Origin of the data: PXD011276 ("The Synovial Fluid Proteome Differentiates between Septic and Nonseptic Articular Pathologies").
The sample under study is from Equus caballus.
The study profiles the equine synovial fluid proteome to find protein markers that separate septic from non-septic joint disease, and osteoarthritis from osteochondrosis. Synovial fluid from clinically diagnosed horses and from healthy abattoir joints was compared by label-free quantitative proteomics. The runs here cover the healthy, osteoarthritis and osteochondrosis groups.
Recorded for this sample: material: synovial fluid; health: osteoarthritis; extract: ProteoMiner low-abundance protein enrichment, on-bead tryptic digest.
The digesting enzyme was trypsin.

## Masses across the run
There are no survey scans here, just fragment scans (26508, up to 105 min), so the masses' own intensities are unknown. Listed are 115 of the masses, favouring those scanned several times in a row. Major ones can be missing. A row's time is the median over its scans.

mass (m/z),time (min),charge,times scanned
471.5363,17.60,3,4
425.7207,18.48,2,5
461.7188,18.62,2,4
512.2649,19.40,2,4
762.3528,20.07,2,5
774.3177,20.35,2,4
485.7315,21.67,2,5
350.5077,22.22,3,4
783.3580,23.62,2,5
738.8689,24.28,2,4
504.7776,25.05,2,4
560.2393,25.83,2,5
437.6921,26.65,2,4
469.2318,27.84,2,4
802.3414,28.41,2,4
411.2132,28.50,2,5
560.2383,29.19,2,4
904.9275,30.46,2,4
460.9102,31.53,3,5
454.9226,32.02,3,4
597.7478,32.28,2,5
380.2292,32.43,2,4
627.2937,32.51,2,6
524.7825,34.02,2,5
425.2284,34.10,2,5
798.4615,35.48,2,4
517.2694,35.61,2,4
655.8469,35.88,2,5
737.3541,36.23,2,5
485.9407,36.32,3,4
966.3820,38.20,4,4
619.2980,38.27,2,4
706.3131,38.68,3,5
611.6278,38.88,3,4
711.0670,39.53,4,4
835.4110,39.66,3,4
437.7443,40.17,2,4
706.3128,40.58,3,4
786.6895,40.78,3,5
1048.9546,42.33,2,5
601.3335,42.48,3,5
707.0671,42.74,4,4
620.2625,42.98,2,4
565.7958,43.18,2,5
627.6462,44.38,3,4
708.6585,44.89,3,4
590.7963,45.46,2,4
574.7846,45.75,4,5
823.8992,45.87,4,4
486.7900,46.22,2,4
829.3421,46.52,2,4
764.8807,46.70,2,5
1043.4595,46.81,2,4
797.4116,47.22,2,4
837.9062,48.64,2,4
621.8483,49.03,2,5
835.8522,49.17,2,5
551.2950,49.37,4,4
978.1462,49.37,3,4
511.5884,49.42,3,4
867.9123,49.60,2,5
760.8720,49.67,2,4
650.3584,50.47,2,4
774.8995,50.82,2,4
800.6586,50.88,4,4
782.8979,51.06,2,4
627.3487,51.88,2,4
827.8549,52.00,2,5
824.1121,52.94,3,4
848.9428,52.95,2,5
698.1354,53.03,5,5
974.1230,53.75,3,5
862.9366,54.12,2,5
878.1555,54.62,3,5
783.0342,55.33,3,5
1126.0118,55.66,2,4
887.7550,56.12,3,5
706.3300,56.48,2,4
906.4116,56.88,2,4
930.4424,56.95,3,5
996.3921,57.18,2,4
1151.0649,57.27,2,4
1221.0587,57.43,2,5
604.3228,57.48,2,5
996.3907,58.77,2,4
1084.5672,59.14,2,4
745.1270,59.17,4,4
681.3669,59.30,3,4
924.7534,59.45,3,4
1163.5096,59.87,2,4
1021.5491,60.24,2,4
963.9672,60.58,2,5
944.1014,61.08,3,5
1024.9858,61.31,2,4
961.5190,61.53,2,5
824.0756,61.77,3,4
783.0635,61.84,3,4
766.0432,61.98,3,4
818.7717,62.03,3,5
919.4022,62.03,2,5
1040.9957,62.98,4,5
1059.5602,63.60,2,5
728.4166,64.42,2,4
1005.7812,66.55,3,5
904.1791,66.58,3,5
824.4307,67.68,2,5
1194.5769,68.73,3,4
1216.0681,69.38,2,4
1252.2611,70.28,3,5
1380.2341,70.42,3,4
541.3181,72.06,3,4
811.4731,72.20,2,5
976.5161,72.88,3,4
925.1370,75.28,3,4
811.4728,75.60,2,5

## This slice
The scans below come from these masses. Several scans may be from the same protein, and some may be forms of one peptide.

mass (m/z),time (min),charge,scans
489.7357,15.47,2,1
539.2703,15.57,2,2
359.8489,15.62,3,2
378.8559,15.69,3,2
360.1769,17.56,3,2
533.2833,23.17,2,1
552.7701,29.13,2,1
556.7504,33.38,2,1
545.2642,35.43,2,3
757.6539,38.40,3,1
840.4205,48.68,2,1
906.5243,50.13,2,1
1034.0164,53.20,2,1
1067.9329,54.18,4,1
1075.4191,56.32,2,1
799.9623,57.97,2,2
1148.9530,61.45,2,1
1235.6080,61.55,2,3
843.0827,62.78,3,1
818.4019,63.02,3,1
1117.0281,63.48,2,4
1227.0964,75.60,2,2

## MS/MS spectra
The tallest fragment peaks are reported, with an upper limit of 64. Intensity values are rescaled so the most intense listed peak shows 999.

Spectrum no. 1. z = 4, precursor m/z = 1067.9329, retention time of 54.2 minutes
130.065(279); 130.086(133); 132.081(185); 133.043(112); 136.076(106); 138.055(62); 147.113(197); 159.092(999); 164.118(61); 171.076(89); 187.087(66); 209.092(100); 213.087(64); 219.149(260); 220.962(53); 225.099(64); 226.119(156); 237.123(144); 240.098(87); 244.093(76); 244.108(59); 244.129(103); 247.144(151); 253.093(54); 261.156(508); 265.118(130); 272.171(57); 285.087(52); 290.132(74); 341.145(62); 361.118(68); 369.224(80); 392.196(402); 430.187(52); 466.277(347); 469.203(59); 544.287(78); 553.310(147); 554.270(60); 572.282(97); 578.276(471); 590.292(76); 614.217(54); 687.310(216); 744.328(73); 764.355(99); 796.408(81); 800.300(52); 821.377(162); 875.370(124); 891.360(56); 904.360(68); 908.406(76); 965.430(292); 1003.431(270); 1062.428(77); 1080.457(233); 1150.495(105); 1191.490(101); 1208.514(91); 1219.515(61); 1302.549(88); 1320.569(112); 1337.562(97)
Explained peaks:
- y1, 147.113
- y2, 261.156
- y3, 392.196
- y4, 578.276
- y5, 764.355
- y6, 821.377
- y7, 908.406
- y8, 965.430
- y9, 1080.457
- y10, 1208.514
- y11, 1337.562
- b2, 247.144
- b5, 572.282
- b6, 687.310
- b7, 744.328
- b8, 875.370
- b9, 1003.431
- b10, 1150.495
- y1-NH3, 130.086
- y2-NH3, 244.129
- y10-NH3, 1191.490
- b5-H2O, 554.270
- b11-H2O, 1219.515
- b12-H2O, 1320.569
- a2, 219.149
- a5, 544.287
- internal-SH, 225.099
- internal-QD, 244.093
- internal-GW, 244.108
- internal-HN[Deamidated], 253.093
- internal-C[Carbamidomethyl]AE, 361.118
- internal-GWW, 430.187
- immonium C(cam), 133.043
- immonium W, 159.092
Ranked matches:
#1 VFTSHN[Deamidated]GMQFSTWDNDNDRFEGNC[Carbamidomethyl]AEQDGSGWWMNK (secure, 98%)
Protein: Fibrinogen gamma chain (FGG, F6W2Y1)

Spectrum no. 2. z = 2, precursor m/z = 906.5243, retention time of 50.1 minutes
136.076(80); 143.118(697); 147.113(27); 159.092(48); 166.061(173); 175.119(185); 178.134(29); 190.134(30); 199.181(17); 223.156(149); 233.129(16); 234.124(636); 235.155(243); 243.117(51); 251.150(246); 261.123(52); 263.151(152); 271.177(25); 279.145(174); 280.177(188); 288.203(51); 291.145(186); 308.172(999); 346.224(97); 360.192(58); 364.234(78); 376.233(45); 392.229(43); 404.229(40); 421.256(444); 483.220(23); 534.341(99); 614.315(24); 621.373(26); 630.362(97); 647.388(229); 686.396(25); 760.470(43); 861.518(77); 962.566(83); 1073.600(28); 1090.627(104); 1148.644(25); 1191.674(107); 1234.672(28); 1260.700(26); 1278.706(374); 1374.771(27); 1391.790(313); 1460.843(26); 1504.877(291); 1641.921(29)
Explained peaks:
- y1, 175.119
- y2, 288.203
- y5, 647.388
- y6, 760.470
- y7, 861.518
- y8, 962.566
- y9, 1090.627
- y10, 1191.674
- y11, 1278.706
- y12, 1391.790
- y13, 1504.877
- y14, 1641.921
- b2, 308.172
- b3, 421.256
- b4, 534.341
- b5, 621.373
- y2-NH3, 271.177
- y5-NH3, 630.362
- y9-NH3, 1073.600
- y11-H2O, 1260.700
- y12-NH3, 1374.771
- a1, 143.118
- a2, 280.177
- internal-HL-CO, 223.156
- internal-PY-CO, 233.129
- internal-HL, 251.150
- internal-PY, 261.123
- internal-PYV, 360.192
- internal-HLI, 364.234
- immonium Y, 136.076
Ranked matches:
#1 [Carbamidomethyl]-IHLISTQTTIPYVLR (favoured, 75%)
#2 IH[Carbamidomethyl]LISTQTTIPYVLR (outside chance, 10%)
Protein: Fibrinogen gamma chain (FGG, F6W2Y1)

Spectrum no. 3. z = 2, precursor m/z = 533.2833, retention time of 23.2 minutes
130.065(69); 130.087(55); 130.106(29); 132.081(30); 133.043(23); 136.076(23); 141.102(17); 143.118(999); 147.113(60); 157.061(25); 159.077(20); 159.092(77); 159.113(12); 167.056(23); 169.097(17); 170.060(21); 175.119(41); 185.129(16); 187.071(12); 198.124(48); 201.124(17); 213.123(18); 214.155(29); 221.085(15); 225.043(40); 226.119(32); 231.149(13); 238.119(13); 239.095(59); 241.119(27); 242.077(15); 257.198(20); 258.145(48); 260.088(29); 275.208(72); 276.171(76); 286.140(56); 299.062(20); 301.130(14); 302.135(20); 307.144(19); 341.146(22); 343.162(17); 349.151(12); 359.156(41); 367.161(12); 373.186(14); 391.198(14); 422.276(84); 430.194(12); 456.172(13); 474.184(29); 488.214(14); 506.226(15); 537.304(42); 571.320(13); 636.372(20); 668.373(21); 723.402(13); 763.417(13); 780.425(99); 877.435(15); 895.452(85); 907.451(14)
Explained peaks:
- y1, 147.113
- y2, 275.208
- y3, 422.276
- y4, 537.304
- y5, 636.372
- y6, 723.402
- y7, 780.425
- y8, 895.452
- b2, 286.140
- b3, 343.162
- b4, 430.194
- y1-NH3, 130.087
- y2-H2O, 257.198
- y8-H2O, 877.435
- a1, 143.118
- a2, 258.145
- internal-DGS-H2O, 242.077
- internal-DGS, 260.088
- internal-FK, 276.171
- internal-SVD, 302.135
- internal-DGSV, 359.156
- internal-DFK, 391.198
Ranked matches:
#1 [Carbamidomethyl]-LDGSVDFKK (probable, 90%)
Protein: Fibrinogen gamma chain (FGG, F6W2Y1)

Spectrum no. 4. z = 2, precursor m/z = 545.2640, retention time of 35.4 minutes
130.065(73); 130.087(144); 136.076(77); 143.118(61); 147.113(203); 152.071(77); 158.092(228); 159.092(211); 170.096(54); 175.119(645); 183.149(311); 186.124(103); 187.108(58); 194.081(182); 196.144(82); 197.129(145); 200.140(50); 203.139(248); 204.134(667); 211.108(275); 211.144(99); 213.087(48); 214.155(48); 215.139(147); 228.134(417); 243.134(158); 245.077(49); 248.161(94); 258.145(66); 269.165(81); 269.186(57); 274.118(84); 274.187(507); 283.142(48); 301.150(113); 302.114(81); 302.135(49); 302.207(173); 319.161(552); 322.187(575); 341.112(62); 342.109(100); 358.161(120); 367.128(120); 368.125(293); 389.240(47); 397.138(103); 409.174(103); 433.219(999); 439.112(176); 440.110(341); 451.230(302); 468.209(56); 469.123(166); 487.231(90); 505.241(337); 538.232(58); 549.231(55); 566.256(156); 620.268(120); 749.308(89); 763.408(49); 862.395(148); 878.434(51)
Explained peaks:
- y1, 147.113
- y2, 204.134
- y3, 319.161
- y4, 505.241
- y5, 620.268
- y6, 749.308
- y7, 862.395
- b2, 228.134
- y1-NH3, 130.087
- y2-H2O, 186.124
- y2-NH3, 187.108
- y3-H2O, 301.150
- y3-NH3, 302.135
- y4-H2O, 487.231
- b2-NH3, 211.108
- a2, 200.140
- internal-LED, 358.161
- immonium W, 159.092
Ranked matches:
#1 VQLEDWN[Deamidated]GK (secure, 99%)
Protein: Fibrinogen gamma chain (FGG, F6W2Y1)

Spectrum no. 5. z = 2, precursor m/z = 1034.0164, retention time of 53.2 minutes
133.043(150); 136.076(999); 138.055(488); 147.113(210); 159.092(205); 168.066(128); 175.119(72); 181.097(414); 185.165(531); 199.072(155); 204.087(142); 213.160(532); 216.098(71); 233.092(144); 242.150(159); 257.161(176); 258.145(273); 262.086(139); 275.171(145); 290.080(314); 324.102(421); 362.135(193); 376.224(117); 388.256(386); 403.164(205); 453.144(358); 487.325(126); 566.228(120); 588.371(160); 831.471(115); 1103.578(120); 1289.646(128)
Explained peaks:
- y1, 147.113
- y2, 275.171
- y3, 388.256
- y4, 487.325
- y5, 588.371
- y7, 831.471
- y10, 1103.578
- y12, 1289.646
- b2, 213.160
- b3, 376.224
- y2-H2O, 257.161
- y2-NH3, 258.145
- a2, 185.165
- internal-LQ, 242.150
- internal-C[Carbamidomethyl]E-CO, 262.086
- internal-C[Carbamidomethyl]E, 290.080
- internal-YC[Carbamidomethyl], 324.102
- internal-C[Carbamidomethyl]EI, 403.164
- internal-YC[Carbamidomethyl]E, 453.144
- internal-YC[Carbamidomethyl]EI, 566.228
- immonium C(cam), 133.043
- immonium Y, 136.076
- immonium W, 159.092
Ranked matches:
#1 LVYC[Carbamidomethyl]EIDATGNGWTVLQK (secure, 99%)
Protein: Fibrinogen gamma chain (FGG, F6W2Y1)

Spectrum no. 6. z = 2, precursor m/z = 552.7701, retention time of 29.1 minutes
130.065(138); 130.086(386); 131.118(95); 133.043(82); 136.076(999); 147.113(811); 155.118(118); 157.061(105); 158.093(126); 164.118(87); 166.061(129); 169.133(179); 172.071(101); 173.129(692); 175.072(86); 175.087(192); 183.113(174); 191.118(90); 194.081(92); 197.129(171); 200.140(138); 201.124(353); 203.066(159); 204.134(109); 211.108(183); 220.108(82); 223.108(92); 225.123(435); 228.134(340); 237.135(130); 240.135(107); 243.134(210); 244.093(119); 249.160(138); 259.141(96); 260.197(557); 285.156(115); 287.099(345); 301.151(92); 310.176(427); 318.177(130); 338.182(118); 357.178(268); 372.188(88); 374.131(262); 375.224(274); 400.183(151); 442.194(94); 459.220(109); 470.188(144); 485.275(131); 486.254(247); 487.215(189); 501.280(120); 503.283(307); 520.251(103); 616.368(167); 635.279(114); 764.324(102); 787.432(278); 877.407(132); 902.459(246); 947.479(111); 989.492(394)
Against scan 4, the neutral mass is about 15.01 Da heavier. Shared peaks include that scan's b2, y1 and y2. Moved by the same mass: scan 4's y4 to 520.251, y5 to 635.279, y6 to 764.324, y7 to 877.407.
Explained peaks:
- y1, 147.113
- y2, 204.134
- y3, 318.177
- y4, 520.251
- y5, 635.279
- y6, 764.324
- y7, 877.407
- b2, 228.134
- y1-NH3, 130.086
- y3-NH3, 301.151
- b2-NH3, 211.108
- a2, 200.140
Ranked matches:
#1 VQLEDW[Oxidation]NGK (probable, 90%)
Protein: Fibrinogen gamma chain (FGG, F6W2Y1)

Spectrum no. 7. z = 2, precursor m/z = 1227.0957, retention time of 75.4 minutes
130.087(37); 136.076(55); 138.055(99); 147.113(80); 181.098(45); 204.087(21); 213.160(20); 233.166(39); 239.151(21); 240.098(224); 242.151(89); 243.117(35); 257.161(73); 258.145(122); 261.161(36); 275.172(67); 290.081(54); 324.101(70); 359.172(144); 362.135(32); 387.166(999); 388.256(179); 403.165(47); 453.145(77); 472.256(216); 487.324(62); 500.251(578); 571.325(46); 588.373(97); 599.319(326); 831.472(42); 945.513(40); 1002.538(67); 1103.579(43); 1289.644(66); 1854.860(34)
Compared with scan 5, this peptide measures about 386.16 Da heavier. The peaks in common include that scan's y1, y2, y3, y4, y5, y7, y10 and y12. Moved by the same mass: that scan's b2 to 599.319 (b5 here).
Explained peaks:
- y1, 147.113
- y2, 275.172
- y3, 388.256
- y4, 487.324
- y5, 588.373
- y7, 831.472
- y8, 945.513
- y9, 1002.538
- y10, 1103.579
- y12, 1289.644
- y16, 1854.860
- b2, 240.098
- b3, 387.166
- b4, 500.251
- b5, 599.319
- y1-NH3, 130.087
- y2-H2O, 257.161
- y2-NH3, 258.145
- a3, 359.172
- a4, 472.256
- a5, 571.325
- internal-LV, 213.160
- internal-FL-CO, 233.166
- internal-LQ, 242.151
- internal-FL, 261.161
- internal-C[Carbamidomethyl]E, 290.081
- internal-YC[Carbamidomethyl], 324.101
- internal-C[Carbamidomethyl]EI, 403.165
- internal-YC[Carbamidomethyl]E, 453.145
- immonium Y, 136.076
Ranked matches:
#1 [Gln->pyro-Glu]-QQFLVYC[Carbamidomethyl]EIDATGNGWTVLQK (secure, 99%)
Protein: Fibrinogen gamma chain (FGG, F6W2Y1)

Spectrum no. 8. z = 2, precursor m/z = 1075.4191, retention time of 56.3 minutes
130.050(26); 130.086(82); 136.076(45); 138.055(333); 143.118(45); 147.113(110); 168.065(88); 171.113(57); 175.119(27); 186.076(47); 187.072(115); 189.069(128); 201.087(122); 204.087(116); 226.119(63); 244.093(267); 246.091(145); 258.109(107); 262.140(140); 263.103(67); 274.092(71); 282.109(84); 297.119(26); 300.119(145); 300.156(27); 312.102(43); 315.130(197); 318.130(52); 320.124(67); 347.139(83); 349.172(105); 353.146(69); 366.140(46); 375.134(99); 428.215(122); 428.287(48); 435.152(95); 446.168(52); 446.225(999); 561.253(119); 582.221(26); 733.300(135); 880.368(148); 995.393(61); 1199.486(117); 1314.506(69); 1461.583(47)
Explained peaks:
- y1, 147.113
- y2, 262.140
- y3, 349.172
- y4, 446.225
- y5, 561.253
- y7, 733.300
- y8, 880.368
- y9, 995.393
- y11, 1199.486
- y12, 1314.506
- y13, 1461.583
- b2, 189.069
- b3, 246.091
- b4, 375.134
- b5, 446.168
- y1-NH3, 130.086
- y4-H2O, 428.215
- a4, 347.139
- internal-GE, 187.072
- internal-EA, 201.087
- internal-GGE, 244.093
- internal-GEA, 258.109
- internal-FD, 263.103
- internal-DPS-H2O, 282.109
- internal-DPS, 300.119
- internal-GGEA, 315.130
- internal-FDG, 320.124
- internal-DGFD, 435.152
Ranked matches:
#1 MGGEAGDAFDGFDFGDDPSDK (secure, 99%)
Protein: Fibrinogen gamma chain (FGG, F6W2Y1)

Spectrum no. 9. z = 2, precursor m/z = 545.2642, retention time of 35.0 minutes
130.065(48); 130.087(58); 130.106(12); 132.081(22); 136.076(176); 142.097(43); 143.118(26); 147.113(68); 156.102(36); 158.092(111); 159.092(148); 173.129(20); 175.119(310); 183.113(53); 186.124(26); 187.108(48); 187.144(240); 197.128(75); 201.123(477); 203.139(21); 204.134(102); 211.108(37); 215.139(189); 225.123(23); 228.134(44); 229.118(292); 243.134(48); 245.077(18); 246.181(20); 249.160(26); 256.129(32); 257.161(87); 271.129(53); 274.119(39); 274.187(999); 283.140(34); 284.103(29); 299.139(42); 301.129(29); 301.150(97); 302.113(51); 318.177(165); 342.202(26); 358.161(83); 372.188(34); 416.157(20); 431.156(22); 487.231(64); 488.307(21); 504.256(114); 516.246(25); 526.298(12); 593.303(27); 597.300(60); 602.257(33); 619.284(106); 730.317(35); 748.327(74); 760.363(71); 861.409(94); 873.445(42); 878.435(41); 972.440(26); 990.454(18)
Relative to scan 6, this peptide measures about 15.01 Da lighter. The peaks in common include scan 6's y1, y2 and y3.
Explained peaks:
- y1, 147.113
- y2, 204.134
- y3, 318.177
- y4, 504.256
- y5, 619.284
- y6, 748.327
- y7, 861.409
- y8, 990.454
- b2, 229.118
- b3, 342.202
- y1-NH3, 130.087
- y2-H2O, 186.124
- y2-NH3, 187.108
- y3-NH3, 301.150
- y4-NH3, 487.231
- y5-NH3, 602.257
- y6-H2O, 730.317
- y8-H2O, 972.440
- b2-H2O, 211.108
- a2, 201.123
- internal-LED, 358.161
- internal-DWN, 416.157
- internal-EDW, 431.156
- immonium W, 159.092
Ranked matches:
#1 VQ[Deamidated]LEDWNGK (secure, 99%)
Protein: Fibrinogen gamma chain (FGG, F6W2Y1)

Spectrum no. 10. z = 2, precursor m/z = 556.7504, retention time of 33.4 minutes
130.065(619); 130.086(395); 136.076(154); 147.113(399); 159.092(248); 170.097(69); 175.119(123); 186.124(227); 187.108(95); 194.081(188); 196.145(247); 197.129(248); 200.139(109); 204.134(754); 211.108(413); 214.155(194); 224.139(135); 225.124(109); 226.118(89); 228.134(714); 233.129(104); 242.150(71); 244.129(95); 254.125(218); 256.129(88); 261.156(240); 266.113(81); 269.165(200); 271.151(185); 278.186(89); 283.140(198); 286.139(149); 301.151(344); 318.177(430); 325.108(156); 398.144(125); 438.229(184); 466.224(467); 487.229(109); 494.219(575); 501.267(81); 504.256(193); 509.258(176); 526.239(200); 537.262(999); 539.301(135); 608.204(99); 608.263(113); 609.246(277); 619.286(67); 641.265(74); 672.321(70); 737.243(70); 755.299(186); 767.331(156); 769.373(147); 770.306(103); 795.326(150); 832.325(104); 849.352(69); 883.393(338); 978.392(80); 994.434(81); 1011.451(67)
Compared with scan 6, this peptide measures about 7.96 Da heavier. The peaks in common include scan 6's b2, y1, y2 and y3.
Explained peaks:
- y1, 147.113
- y2, 204.134
- y3, 318.177
- y4, 504.256
- y5, 619.286
- b2, 228.134
- b4, 494.219
- b5, 609.246
- b6, 795.326
- y1-NH3, 130.086
- y2-H2O, 186.124
- y2-NH3, 187.108
- y3-NH3, 301.151
- y4-NH3, 487.229
- b2-NH3, 211.108
- a2, 200.139
- a4, 466.224
- a6, 767.331
- immonium W, 159.092
Ranked matches:
#1 VQLEDWNGK and an aluminium ion in place of three protons (+23.958 Da), position not fixed by the fragments (probable, 90%)
Protein: Fibrinogen gamma chain (FGG, F6W2Y1)

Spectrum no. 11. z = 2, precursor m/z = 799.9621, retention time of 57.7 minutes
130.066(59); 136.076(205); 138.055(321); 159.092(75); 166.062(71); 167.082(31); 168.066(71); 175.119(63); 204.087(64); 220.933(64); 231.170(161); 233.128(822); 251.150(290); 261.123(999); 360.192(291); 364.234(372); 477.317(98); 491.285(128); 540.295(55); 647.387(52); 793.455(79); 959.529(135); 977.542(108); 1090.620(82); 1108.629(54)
Explained peaks:
- y2, 231.170
- y4, 491.285
- b2, 251.150
- b3, 364.234
- b4, 477.317
- b7, 793.455
- b10, 1108.629
- b6-H2O, 647.387
- b9-H2O, 977.542
- b10-H2O, 1090.620
- internal-PYV, 360.192
- immonium Y, 136.076
Ranked matches:
#1 IHLISTQTTIPYVL (probable, 90%)
Protein: Fibrinogen gamma chain (FGG, F6W2Y1)

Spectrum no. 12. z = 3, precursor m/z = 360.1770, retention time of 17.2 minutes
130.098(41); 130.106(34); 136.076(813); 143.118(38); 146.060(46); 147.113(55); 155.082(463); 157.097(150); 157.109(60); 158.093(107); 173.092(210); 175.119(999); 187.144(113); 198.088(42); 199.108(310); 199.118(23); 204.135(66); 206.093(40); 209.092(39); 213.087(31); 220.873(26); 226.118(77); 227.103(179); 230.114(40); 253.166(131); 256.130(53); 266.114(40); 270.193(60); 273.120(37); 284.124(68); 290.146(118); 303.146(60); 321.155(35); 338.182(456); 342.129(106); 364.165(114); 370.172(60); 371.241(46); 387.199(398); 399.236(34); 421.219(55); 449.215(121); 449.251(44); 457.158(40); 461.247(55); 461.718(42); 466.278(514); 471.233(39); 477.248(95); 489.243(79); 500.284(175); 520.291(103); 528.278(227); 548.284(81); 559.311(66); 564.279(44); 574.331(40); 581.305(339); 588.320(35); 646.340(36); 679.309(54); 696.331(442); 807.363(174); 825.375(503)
Explained peaks:
- y1, 175.119
- y2, 338.182
- y3, 466.278
- y4, 581.305
- y5, 696.331
- y6, 825.375
- y7 2+, 461.718
- b2, 157.097
- y1-H2O, 157.109
- y1-NH3, 158.093
- y2-NH3, 321.155
- y3-NH3, 449.251
- y4-NH3, 564.279
- y5-NH3, 679.309
- y6-H2O, 807.363
- internal-GP, 155.082
- internal-PE-CO, 199.108
- internal-PE-H2O, 209.092
- internal-PE, 227.103
- internal-GPE-H2O, 266.114
- internal-GPE, 284.124
- internal-PEN[Deamidated], 342.129
- internal-PEN[Deamidated]D, 457.158
- immonium Y, 136.076
Ranked matches:
#1 VGPEN[Deamidated]DKYR (secure, 99%)
Protein: Fibrinogen gamma chain (FGG, F6W2Y1)

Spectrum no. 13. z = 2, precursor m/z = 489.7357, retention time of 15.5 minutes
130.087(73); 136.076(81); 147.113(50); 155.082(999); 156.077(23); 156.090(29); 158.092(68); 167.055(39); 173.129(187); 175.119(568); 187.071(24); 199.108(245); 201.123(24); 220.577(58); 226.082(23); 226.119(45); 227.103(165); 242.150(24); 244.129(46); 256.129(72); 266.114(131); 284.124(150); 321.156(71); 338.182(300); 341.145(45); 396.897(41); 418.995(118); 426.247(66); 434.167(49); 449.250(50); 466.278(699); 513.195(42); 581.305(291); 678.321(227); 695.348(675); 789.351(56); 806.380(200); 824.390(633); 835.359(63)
Compared with scan 12, the neutral mass is about 100.05 Da lighter. Recurring here: that scan's y1, y2, y3 and y4.
Explained peaks:
- y1, 175.119
- y2, 338.182
- y3, 466.278
- y4, 581.305
- y5, 695.348
- y6, 824.390
- b2, 155.082
- b3, 284.124
- b5, 513.195
- y1-NH3, 158.092
- y2-NH3, 321.156
- y3-NH3, 449.250
- y5-NH3, 678.321
- y6-H2O, 806.380
- b3-H2O, 266.114
- a3, 256.129
- internal-PE-CO, 199.108
- internal-PE, 227.103
- internal-DK, 244.129
- internal-PEN, 341.145
- immonium Y, 136.076
Ranked matches:
#1 GPENDKYR (secure, 99%)
Protein: Fibrinogen gamma chain (FGG, F6W2Y1)

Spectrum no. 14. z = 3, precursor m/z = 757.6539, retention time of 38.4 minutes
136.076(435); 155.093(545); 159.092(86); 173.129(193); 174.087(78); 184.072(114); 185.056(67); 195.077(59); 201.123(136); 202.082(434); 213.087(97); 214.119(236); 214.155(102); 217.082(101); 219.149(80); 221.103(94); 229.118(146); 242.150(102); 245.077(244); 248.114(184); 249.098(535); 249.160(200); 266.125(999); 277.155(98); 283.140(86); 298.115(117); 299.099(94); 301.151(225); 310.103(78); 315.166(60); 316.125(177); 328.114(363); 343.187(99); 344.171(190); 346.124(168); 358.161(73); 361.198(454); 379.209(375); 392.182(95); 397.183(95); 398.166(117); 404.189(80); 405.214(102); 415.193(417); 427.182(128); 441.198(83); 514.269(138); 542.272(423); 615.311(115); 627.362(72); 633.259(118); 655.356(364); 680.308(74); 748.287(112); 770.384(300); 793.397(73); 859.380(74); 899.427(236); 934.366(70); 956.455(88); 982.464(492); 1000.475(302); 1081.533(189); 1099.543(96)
Explained peaks:
- y3, 404.189
- y5, 633.259
- y6, 748.287
- y7, 934.366
- a2, 219.149
- immonium W, 159.092
Ranked matches:
#1 VFTSHNGMQFSTWDNDNDR (uncertain, 60%)
#2 another sequence or form (uncertain, 40%)
Protein: Fibrinogen gamma chain (FGG, F6W2Y1), if the peptide is right

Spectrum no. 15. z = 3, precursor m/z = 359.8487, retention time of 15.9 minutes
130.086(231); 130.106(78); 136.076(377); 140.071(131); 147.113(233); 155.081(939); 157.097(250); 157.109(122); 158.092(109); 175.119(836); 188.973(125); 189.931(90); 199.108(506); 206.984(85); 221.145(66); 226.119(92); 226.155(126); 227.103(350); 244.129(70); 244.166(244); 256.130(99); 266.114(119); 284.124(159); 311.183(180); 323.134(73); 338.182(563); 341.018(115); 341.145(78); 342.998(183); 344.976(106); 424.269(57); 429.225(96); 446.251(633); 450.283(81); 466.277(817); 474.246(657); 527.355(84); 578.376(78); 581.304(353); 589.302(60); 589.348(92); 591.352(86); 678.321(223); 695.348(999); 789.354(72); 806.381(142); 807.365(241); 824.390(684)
Relative to scan 12, the neutral mass is about 0.98 Da lighter. The peaks in common include scan 12's b2, y1, y2, y3 and y4. Shifted by that mass: scan 12's y5 to 695.348, y6 to 824.390.
Explained peaks:
- y1, 175.119
- y2, 338.182
- y3, 466.277
- y4, 581.304
- y5, 695.348
- y6, 824.390
- b2, 157.097
- y1-H2O, 157.109
- y1-NH3, 158.092
- y5-NH3, 678.321
- y6-H2O, 806.381
- y6-NH3, 807.365
- a3, 226.155
- internal-GP, 155.081
- internal-PE-CO, 199.108
- internal-PE, 227.103
- internal-DK, 244.129
- internal-GPE-H2O, 266.114
- internal-GPE, 284.124
- internal-PEN-H2O, 323.134
- internal-PEN, 341.145
- immonium Y, 136.076
Ranked matches:
#1 VGPENDKYR (secure, 99%)
Protein: Fibrinogen gamma chain (FGG, F6W2Y1)

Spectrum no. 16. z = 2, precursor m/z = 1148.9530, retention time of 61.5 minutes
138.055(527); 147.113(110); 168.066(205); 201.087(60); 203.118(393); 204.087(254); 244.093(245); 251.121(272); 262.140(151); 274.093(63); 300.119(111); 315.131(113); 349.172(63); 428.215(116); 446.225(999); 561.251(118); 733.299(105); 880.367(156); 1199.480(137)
Relative to scan 8, this peptide measures about 147.07 Da heavier. The peaks in common include that scan's y1, y2, y3, y4, y5, y7, y8 and y11.
Explained peaks:
- y1, 147.113
- y2, 262.140
- y3, 349.172
- y4, 446.225
- y5, 561.251
- y7, 733.299
- y8, 880.367
- y11, 1199.480
- y4-H2O, 428.215
- a2, 251.121
- internal-EA, 201.087
- internal-GGE, 244.093
- internal-DPS, 300.119
- internal-GGEA, 315.131
Ranked matches:
#1 FMGGEAGDAFDGFDFGDDPSDK (probable, 90%)
Protein: Fibrinogen gamma chain (FGG, F6W2Y1)

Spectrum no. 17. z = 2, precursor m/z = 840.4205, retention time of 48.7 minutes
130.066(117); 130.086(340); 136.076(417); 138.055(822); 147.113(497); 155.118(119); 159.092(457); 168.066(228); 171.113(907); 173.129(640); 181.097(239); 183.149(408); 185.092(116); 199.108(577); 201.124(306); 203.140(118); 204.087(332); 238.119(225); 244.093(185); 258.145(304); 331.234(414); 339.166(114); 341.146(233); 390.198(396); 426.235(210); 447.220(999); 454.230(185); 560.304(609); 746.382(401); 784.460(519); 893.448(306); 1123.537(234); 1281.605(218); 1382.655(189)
Explained peaks:
- y1, 147.113
- y3, 390.198
- y4, 447.220
- y5, 560.304
- y6, 746.382
- y7, 893.448
- y9, 1123.537
- y11, 1281.605
- y12, 1382.655
- b2, 201.124
- y1-NH3, 130.086
- y2-H2O, 258.145
- a2, 173.129
- internal-LG, 171.113
- internal-PT-H2O, 181.097
- internal-SP, 185.092
- internal-PT, 199.108
- internal-NE, 244.093
- immonium W, 159.092
Ranked matches:
#1 LSPTGTTEFWLGNEK (secure, 99%)
Protein: Fibrinogen gamma chain (FGG, F6W2Y1)

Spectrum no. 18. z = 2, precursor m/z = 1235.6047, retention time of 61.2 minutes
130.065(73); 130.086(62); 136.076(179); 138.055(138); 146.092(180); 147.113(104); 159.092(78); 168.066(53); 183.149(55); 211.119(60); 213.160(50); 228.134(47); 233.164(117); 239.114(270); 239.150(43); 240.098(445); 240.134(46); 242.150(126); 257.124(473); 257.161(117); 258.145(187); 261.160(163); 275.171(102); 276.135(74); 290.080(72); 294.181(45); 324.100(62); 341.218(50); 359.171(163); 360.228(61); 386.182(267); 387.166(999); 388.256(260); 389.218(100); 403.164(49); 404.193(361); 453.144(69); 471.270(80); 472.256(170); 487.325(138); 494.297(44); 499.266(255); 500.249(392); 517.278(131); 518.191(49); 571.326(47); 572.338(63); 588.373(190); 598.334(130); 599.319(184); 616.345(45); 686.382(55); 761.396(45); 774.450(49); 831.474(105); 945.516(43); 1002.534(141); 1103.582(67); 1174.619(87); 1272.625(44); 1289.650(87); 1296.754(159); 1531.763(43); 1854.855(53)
Compared with scan 7, the neutral mass is about 17.02 Da heavier. The peaks in common include that scan's y4, y5, y7, y8, y9, y10, y12 and y16. Moved by the same mass: that scan's b3 to 404.193, b4 to 517.278, b5 to 616.345.
Explained peaks:
- y1, 147.113
- y2, 275.171
- y3, 388.256
- y4, 487.325
- y5, 588.373
- y6, 774.450
- y7, 831.474
- y8, 945.516
- y9, 1002.534
- y10, 1103.582
- y11, 1174.619
- y12, 1289.650
- y14, 1531.763
- y16, 1854.855
- b2, 257.124
- b3, 404.193
- b4, 517.278
- b5, 616.345
- y1-NH3, 130.086
- y2-H2O, 257.161
- y2-NH3, 258.145
- y12-NH3, 1272.625
- b2-H2O, 239.114
- b2-NH3, 240.098
- b3-H2O, 386.182
- b3-NH3, 387.166
- b4-H2O, 499.266
- b4-NH3, 500.249
- b5-H2O, 598.334
- b5-NH3, 599.319
- b6-H2O, 761.396
- internal-LV, 213.160
- internal-FL-CO, 233.164
- internal-LQ, 242.150
- internal-FL, 261.160
- internal-QF, 276.135
- internal-C[Carbamidomethyl]E, 290.080
- internal-YC[Carbamidomethyl], 324.100
- internal-VLQ, 341.218
- internal-FLV, 360.228
- internal-QFL, 389.218
- internal-C[Carbamidomethyl]EI, 403.164
- internal-YC[Carbamidomethyl]E, 453.144
- internal-C[Carbamidomethyl]EID, 518.191
- immonium Y, 136.076
- immonium W, 159.092
Ranked matches:
#1 QQFLVYC[Carbamidomethyl]EIDATGNGWTVLQK (secure, 99%)
Protein: Fibrinogen gamma chain (FGG, F6W2Y1)

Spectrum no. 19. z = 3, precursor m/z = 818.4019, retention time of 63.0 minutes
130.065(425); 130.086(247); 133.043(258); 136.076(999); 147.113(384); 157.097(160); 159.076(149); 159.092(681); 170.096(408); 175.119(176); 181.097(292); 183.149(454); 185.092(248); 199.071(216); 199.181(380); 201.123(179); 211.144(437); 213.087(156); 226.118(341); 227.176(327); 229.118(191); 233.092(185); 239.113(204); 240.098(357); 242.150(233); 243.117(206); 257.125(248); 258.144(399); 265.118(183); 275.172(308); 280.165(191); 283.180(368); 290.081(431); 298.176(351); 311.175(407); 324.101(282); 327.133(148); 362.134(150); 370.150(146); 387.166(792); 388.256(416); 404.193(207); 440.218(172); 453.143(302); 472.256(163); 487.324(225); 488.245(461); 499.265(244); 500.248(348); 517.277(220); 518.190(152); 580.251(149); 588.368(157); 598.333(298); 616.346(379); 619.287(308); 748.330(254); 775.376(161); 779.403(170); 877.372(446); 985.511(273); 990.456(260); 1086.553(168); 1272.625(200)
Against scan 18, the neutral mass is about 17.01 Da lighter. Recurring here: scan 18's b3, b4, b5, y1, y2, y3, y4 and y5. Shifted by that mass: scan 18's y9 to 985.511, y10 to 1086.553, y12 to 1272.625.
Explained peaks:
- y1, 147.113
- y2, 275.172
- y3, 388.256
- y4, 487.324
- y5, 588.368
- y9, 985.511
- y10, 1086.553
- y12, 1272.625
- b2, 257.125
- b3, 404.193
- b4, 517.277
- b5, 616.346
- b6, 779.403
- y1-NH3, 130.086
- y2-NH3, 258.144
- b2-H2O, 239.113
- b2-NH3, 240.098
- b3-NH3, 387.166
- b4-H2O, 499.265
- b4-NH3, 500.248
- b5-H2O, 598.333
- internal-TG, 159.076
- internal-TV, 201.123
- internal-ID, 229.118
- internal-LQ, 242.150
- internal-C[Carbamidomethyl]E, 290.081
- internal-YC[Carbamidomethyl], 324.101
- internal-ATGN[Ammonia-loss], 327.133
- internal-YC[Carbamidomethyl]E, 453.143
- internal-C[Carbamidomethyl]EID, 518.190
- immonium C(cam), 133.043
- immonium Y, 136.076
- immonium W, 159.092
Ranked matches:
#1 QQFLVYC[Carbamidomethyl]EIDATGN[Ammonia-loss]GWTVLQK (favoured, 70%)
#2 another sequence or form (outside chance, 30%)
Protein: Fibrinogen gamma chain (FGG, F6W2Y1), if the peptide is right

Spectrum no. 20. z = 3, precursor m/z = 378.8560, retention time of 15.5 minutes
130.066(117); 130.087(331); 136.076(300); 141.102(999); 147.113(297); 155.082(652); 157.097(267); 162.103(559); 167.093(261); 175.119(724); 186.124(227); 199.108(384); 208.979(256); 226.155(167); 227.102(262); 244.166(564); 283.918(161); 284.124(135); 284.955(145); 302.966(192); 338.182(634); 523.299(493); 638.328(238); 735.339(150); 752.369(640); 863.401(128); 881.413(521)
Relative to scan 15, the neutral mass is about 57.02 Da heavier. Recurring here: that scan's b2, y1 and y2. Moved by the same mass: that scan's y3 to 523.299, y4 to 638.328, y5 to 752.369, y6 to 881.413.
Explained peaks:
- y1, 175.119
- y2, 338.182
- y3, 523.299
- y4, 638.328
- y5, 752.369
- y6, 881.413
- b2, 157.097
- y5-NH3, 735.339
- y6-H2O, 863.401
- a3, 226.155
- internal-GP, 155.082
- internal-PE-CO, 199.108
- internal-PE, 227.102
- internal-GPE, 284.124
- immonium Y, 136.076
Ranked matches:
#1 VGPENDK[Carbamidomethyl]YR (favoured, 75%)
#2 another sequence or form (outside chance, 25%)
Protein: Fibrinogen gamma chain (FGG, F6W2Y1), if the peptide is right

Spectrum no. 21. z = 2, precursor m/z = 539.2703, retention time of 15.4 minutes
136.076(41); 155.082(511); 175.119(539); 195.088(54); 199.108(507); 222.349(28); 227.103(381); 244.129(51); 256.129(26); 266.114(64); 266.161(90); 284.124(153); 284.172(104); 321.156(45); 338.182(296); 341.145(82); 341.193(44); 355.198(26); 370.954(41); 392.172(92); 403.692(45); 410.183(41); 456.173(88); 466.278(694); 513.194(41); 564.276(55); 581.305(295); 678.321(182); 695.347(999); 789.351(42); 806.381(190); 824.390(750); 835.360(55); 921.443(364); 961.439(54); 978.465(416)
Same neutral mass as scan 15, at another charge and at about the same time. Recurring here: scan 15's y1, y2, y3, y4, y5 and y6.
Explained peaks:
- y1, 175.119
- y2, 338.182
- y3, 466.278
- y4, 581.305
- y5, 695.347
- y6, 824.390
- y7, 921.443
- y8, 978.465
- y2-NH3, 321.156
- y4-NH3, 564.276
- y5-NH3, 678.321
- y6-H2O, 806.381
- y6-H2O 2+, 403.692
- y8-NH3, 961.439
- internal-GP, 155.082
- internal-PE-CO, 199.108
- internal-PE, 227.103
- internal-DK, 244.129
- internal-GPE-H2O, 266.114
- internal-GPE, 284.124
- internal-PEN, 341.145
- internal-PEND, 456.173
- immonium Y, 136.076
Ranked matches:
#1 VGPENDKYR (secure, 99%)
Protein: Fibrinogen gamma chain (FGG, F6W2Y1)

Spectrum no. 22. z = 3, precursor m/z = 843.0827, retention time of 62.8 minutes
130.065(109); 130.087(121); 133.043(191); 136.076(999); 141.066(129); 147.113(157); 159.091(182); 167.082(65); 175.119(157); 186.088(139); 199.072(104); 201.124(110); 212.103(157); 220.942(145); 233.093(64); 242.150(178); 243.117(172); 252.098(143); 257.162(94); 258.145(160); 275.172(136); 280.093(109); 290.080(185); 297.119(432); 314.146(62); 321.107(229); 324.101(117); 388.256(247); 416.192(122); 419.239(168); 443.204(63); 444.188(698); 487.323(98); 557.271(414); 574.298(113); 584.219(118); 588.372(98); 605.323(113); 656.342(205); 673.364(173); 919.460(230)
Explained peaks: no ion series assigned
Ranked matches: no peptide assigned

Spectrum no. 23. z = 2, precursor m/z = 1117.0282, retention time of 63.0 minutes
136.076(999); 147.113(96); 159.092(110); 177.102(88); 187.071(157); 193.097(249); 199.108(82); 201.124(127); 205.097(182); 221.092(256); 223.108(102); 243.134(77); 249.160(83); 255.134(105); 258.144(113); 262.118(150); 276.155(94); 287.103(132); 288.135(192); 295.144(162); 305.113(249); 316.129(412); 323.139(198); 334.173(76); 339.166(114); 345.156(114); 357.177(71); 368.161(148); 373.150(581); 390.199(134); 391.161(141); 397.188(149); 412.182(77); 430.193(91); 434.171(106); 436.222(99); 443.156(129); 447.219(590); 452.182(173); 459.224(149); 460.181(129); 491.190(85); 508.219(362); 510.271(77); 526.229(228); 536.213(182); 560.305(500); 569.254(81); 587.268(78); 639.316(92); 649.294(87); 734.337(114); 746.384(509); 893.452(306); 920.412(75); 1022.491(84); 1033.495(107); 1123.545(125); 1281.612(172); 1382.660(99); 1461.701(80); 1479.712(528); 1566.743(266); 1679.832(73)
Compared with scan 17, this peptide measures about 553.22 Da heavier. Recurring here: scan 17's y3, y4, y5, y6, y7, y9, y11 and y12.
Explained peaks:
- y1, 147.113
- y2, 276.155
- y3, 390.199
- y4, 447.219
- y5, 560.305
- y6, 746.384
- y7, 893.452
- y8, 1022.491
- y9, 1123.545
- y11, 1281.612
- y12, 1382.660
- y13, 1479.712
- y14, 1566.743
- y15, 1679.832
- b2, 187.071
- b4, 391.161
- y2-H2O, 258.144
- y4-NH3, 430.193
- y13-H2O, 1461.701
- b3-H2O, 316.129
- b4-H2O, 373.150
- b5-H2O, 536.213
- b6-H2O, 649.294
- internal-GF-CO, 177.102
- internal-GY-CO, 193.097
- internal-PT, 199.108
- internal-LS, 201.124
- internal-GF, 205.097
- internal-GY, 221.092
- internal-GFG, 262.118
- internal-PTGT, 357.177
- internal-FGY, 368.161
- internal-PTGTTE, 587.268
- immonium Y, 136.076
- immonium W, 159.092
Ranked matches:
#1 EGFGYLSPTGTTEFWLGNEK (secure, 99%)
Protein: Fibrinogen gamma chain (FGG, F6W2Y1)

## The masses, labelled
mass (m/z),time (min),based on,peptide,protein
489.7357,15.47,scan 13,GPENDKYR,FGG
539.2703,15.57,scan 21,VGPENDKYR,FGG
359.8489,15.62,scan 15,VGPENDKYR,FGG
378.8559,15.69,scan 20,VGPENDK[Carbamidomethyl]YR (uncertain),"FGG, if the peptide is right"
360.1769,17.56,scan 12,VGPEN[Deamidated]DKYR,FGG
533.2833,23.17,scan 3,[Carbamidomethyl]-LDGSVDFKK,FGG
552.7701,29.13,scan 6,VQLEDW[Oxidation]NGK,FGG
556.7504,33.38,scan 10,VQLEDWNGK with an aluminium ion in place of three protons (+23.958 Da) (unlocalised),FGG
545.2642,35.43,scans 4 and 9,VQ[Deamidated]LEDWNGK,FGG
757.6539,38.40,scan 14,VFTSHNGMQFSTWDNDNDR (uncertain),"FGG, if the peptide is right"
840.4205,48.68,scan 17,LSPTGTTEFWLGNEK,FGG
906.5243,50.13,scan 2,[Carbamidomethyl]-IHLISTQTTIPYVLR (site uncertain),FGG
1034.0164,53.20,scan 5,LVYC[Carbamidomethyl]EIDATGNGWTVLQK,FGG
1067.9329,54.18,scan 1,VFTSHN[Deamidated]GMQFSTWDNDNDRFEGNC[Carbamidomethyl]AEQDGSGWWMNK,FGG
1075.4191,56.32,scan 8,MGGEAGDAFDGFDFGDDPSDK,FGG
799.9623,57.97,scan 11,IHLISTQTTIPYVL,FGG
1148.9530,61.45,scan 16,FMGGEAGDAFDGFDFGDDPSDK,FGG
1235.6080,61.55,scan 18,QQFLVYC[Carbamidomethyl]EIDATGNGWTVLQK,FGG
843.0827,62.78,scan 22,unlabelled,-
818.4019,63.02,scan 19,QQFLVYC[Carbamidomethyl]EIDATGN[Ammonia-loss]GWTVLQK (uncertain),"FGG, if the peptide is right"
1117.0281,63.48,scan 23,EGFGYLSPTGTTEFWLGNEK,FGG
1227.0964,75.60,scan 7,[Gln->pyro-Glu]-QQFLVYC[Carbamidomethyl]EIDATGNGWTVLQK,FGG

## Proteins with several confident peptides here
- Scans 1, 2, 3, 4, 5, 6, 7, 8, 9, 10, 11, 12, 13, 15, 16, 17, 18, 21 and 23: 13 peptides of Fibrinogen gamma chain (FGG, F6W2Y1). These scans cover residues 209-229, 231-239, 246-289, 300-308 and 314-371 of its 444 residues. Scans 14, 19 and 20 may belong here too.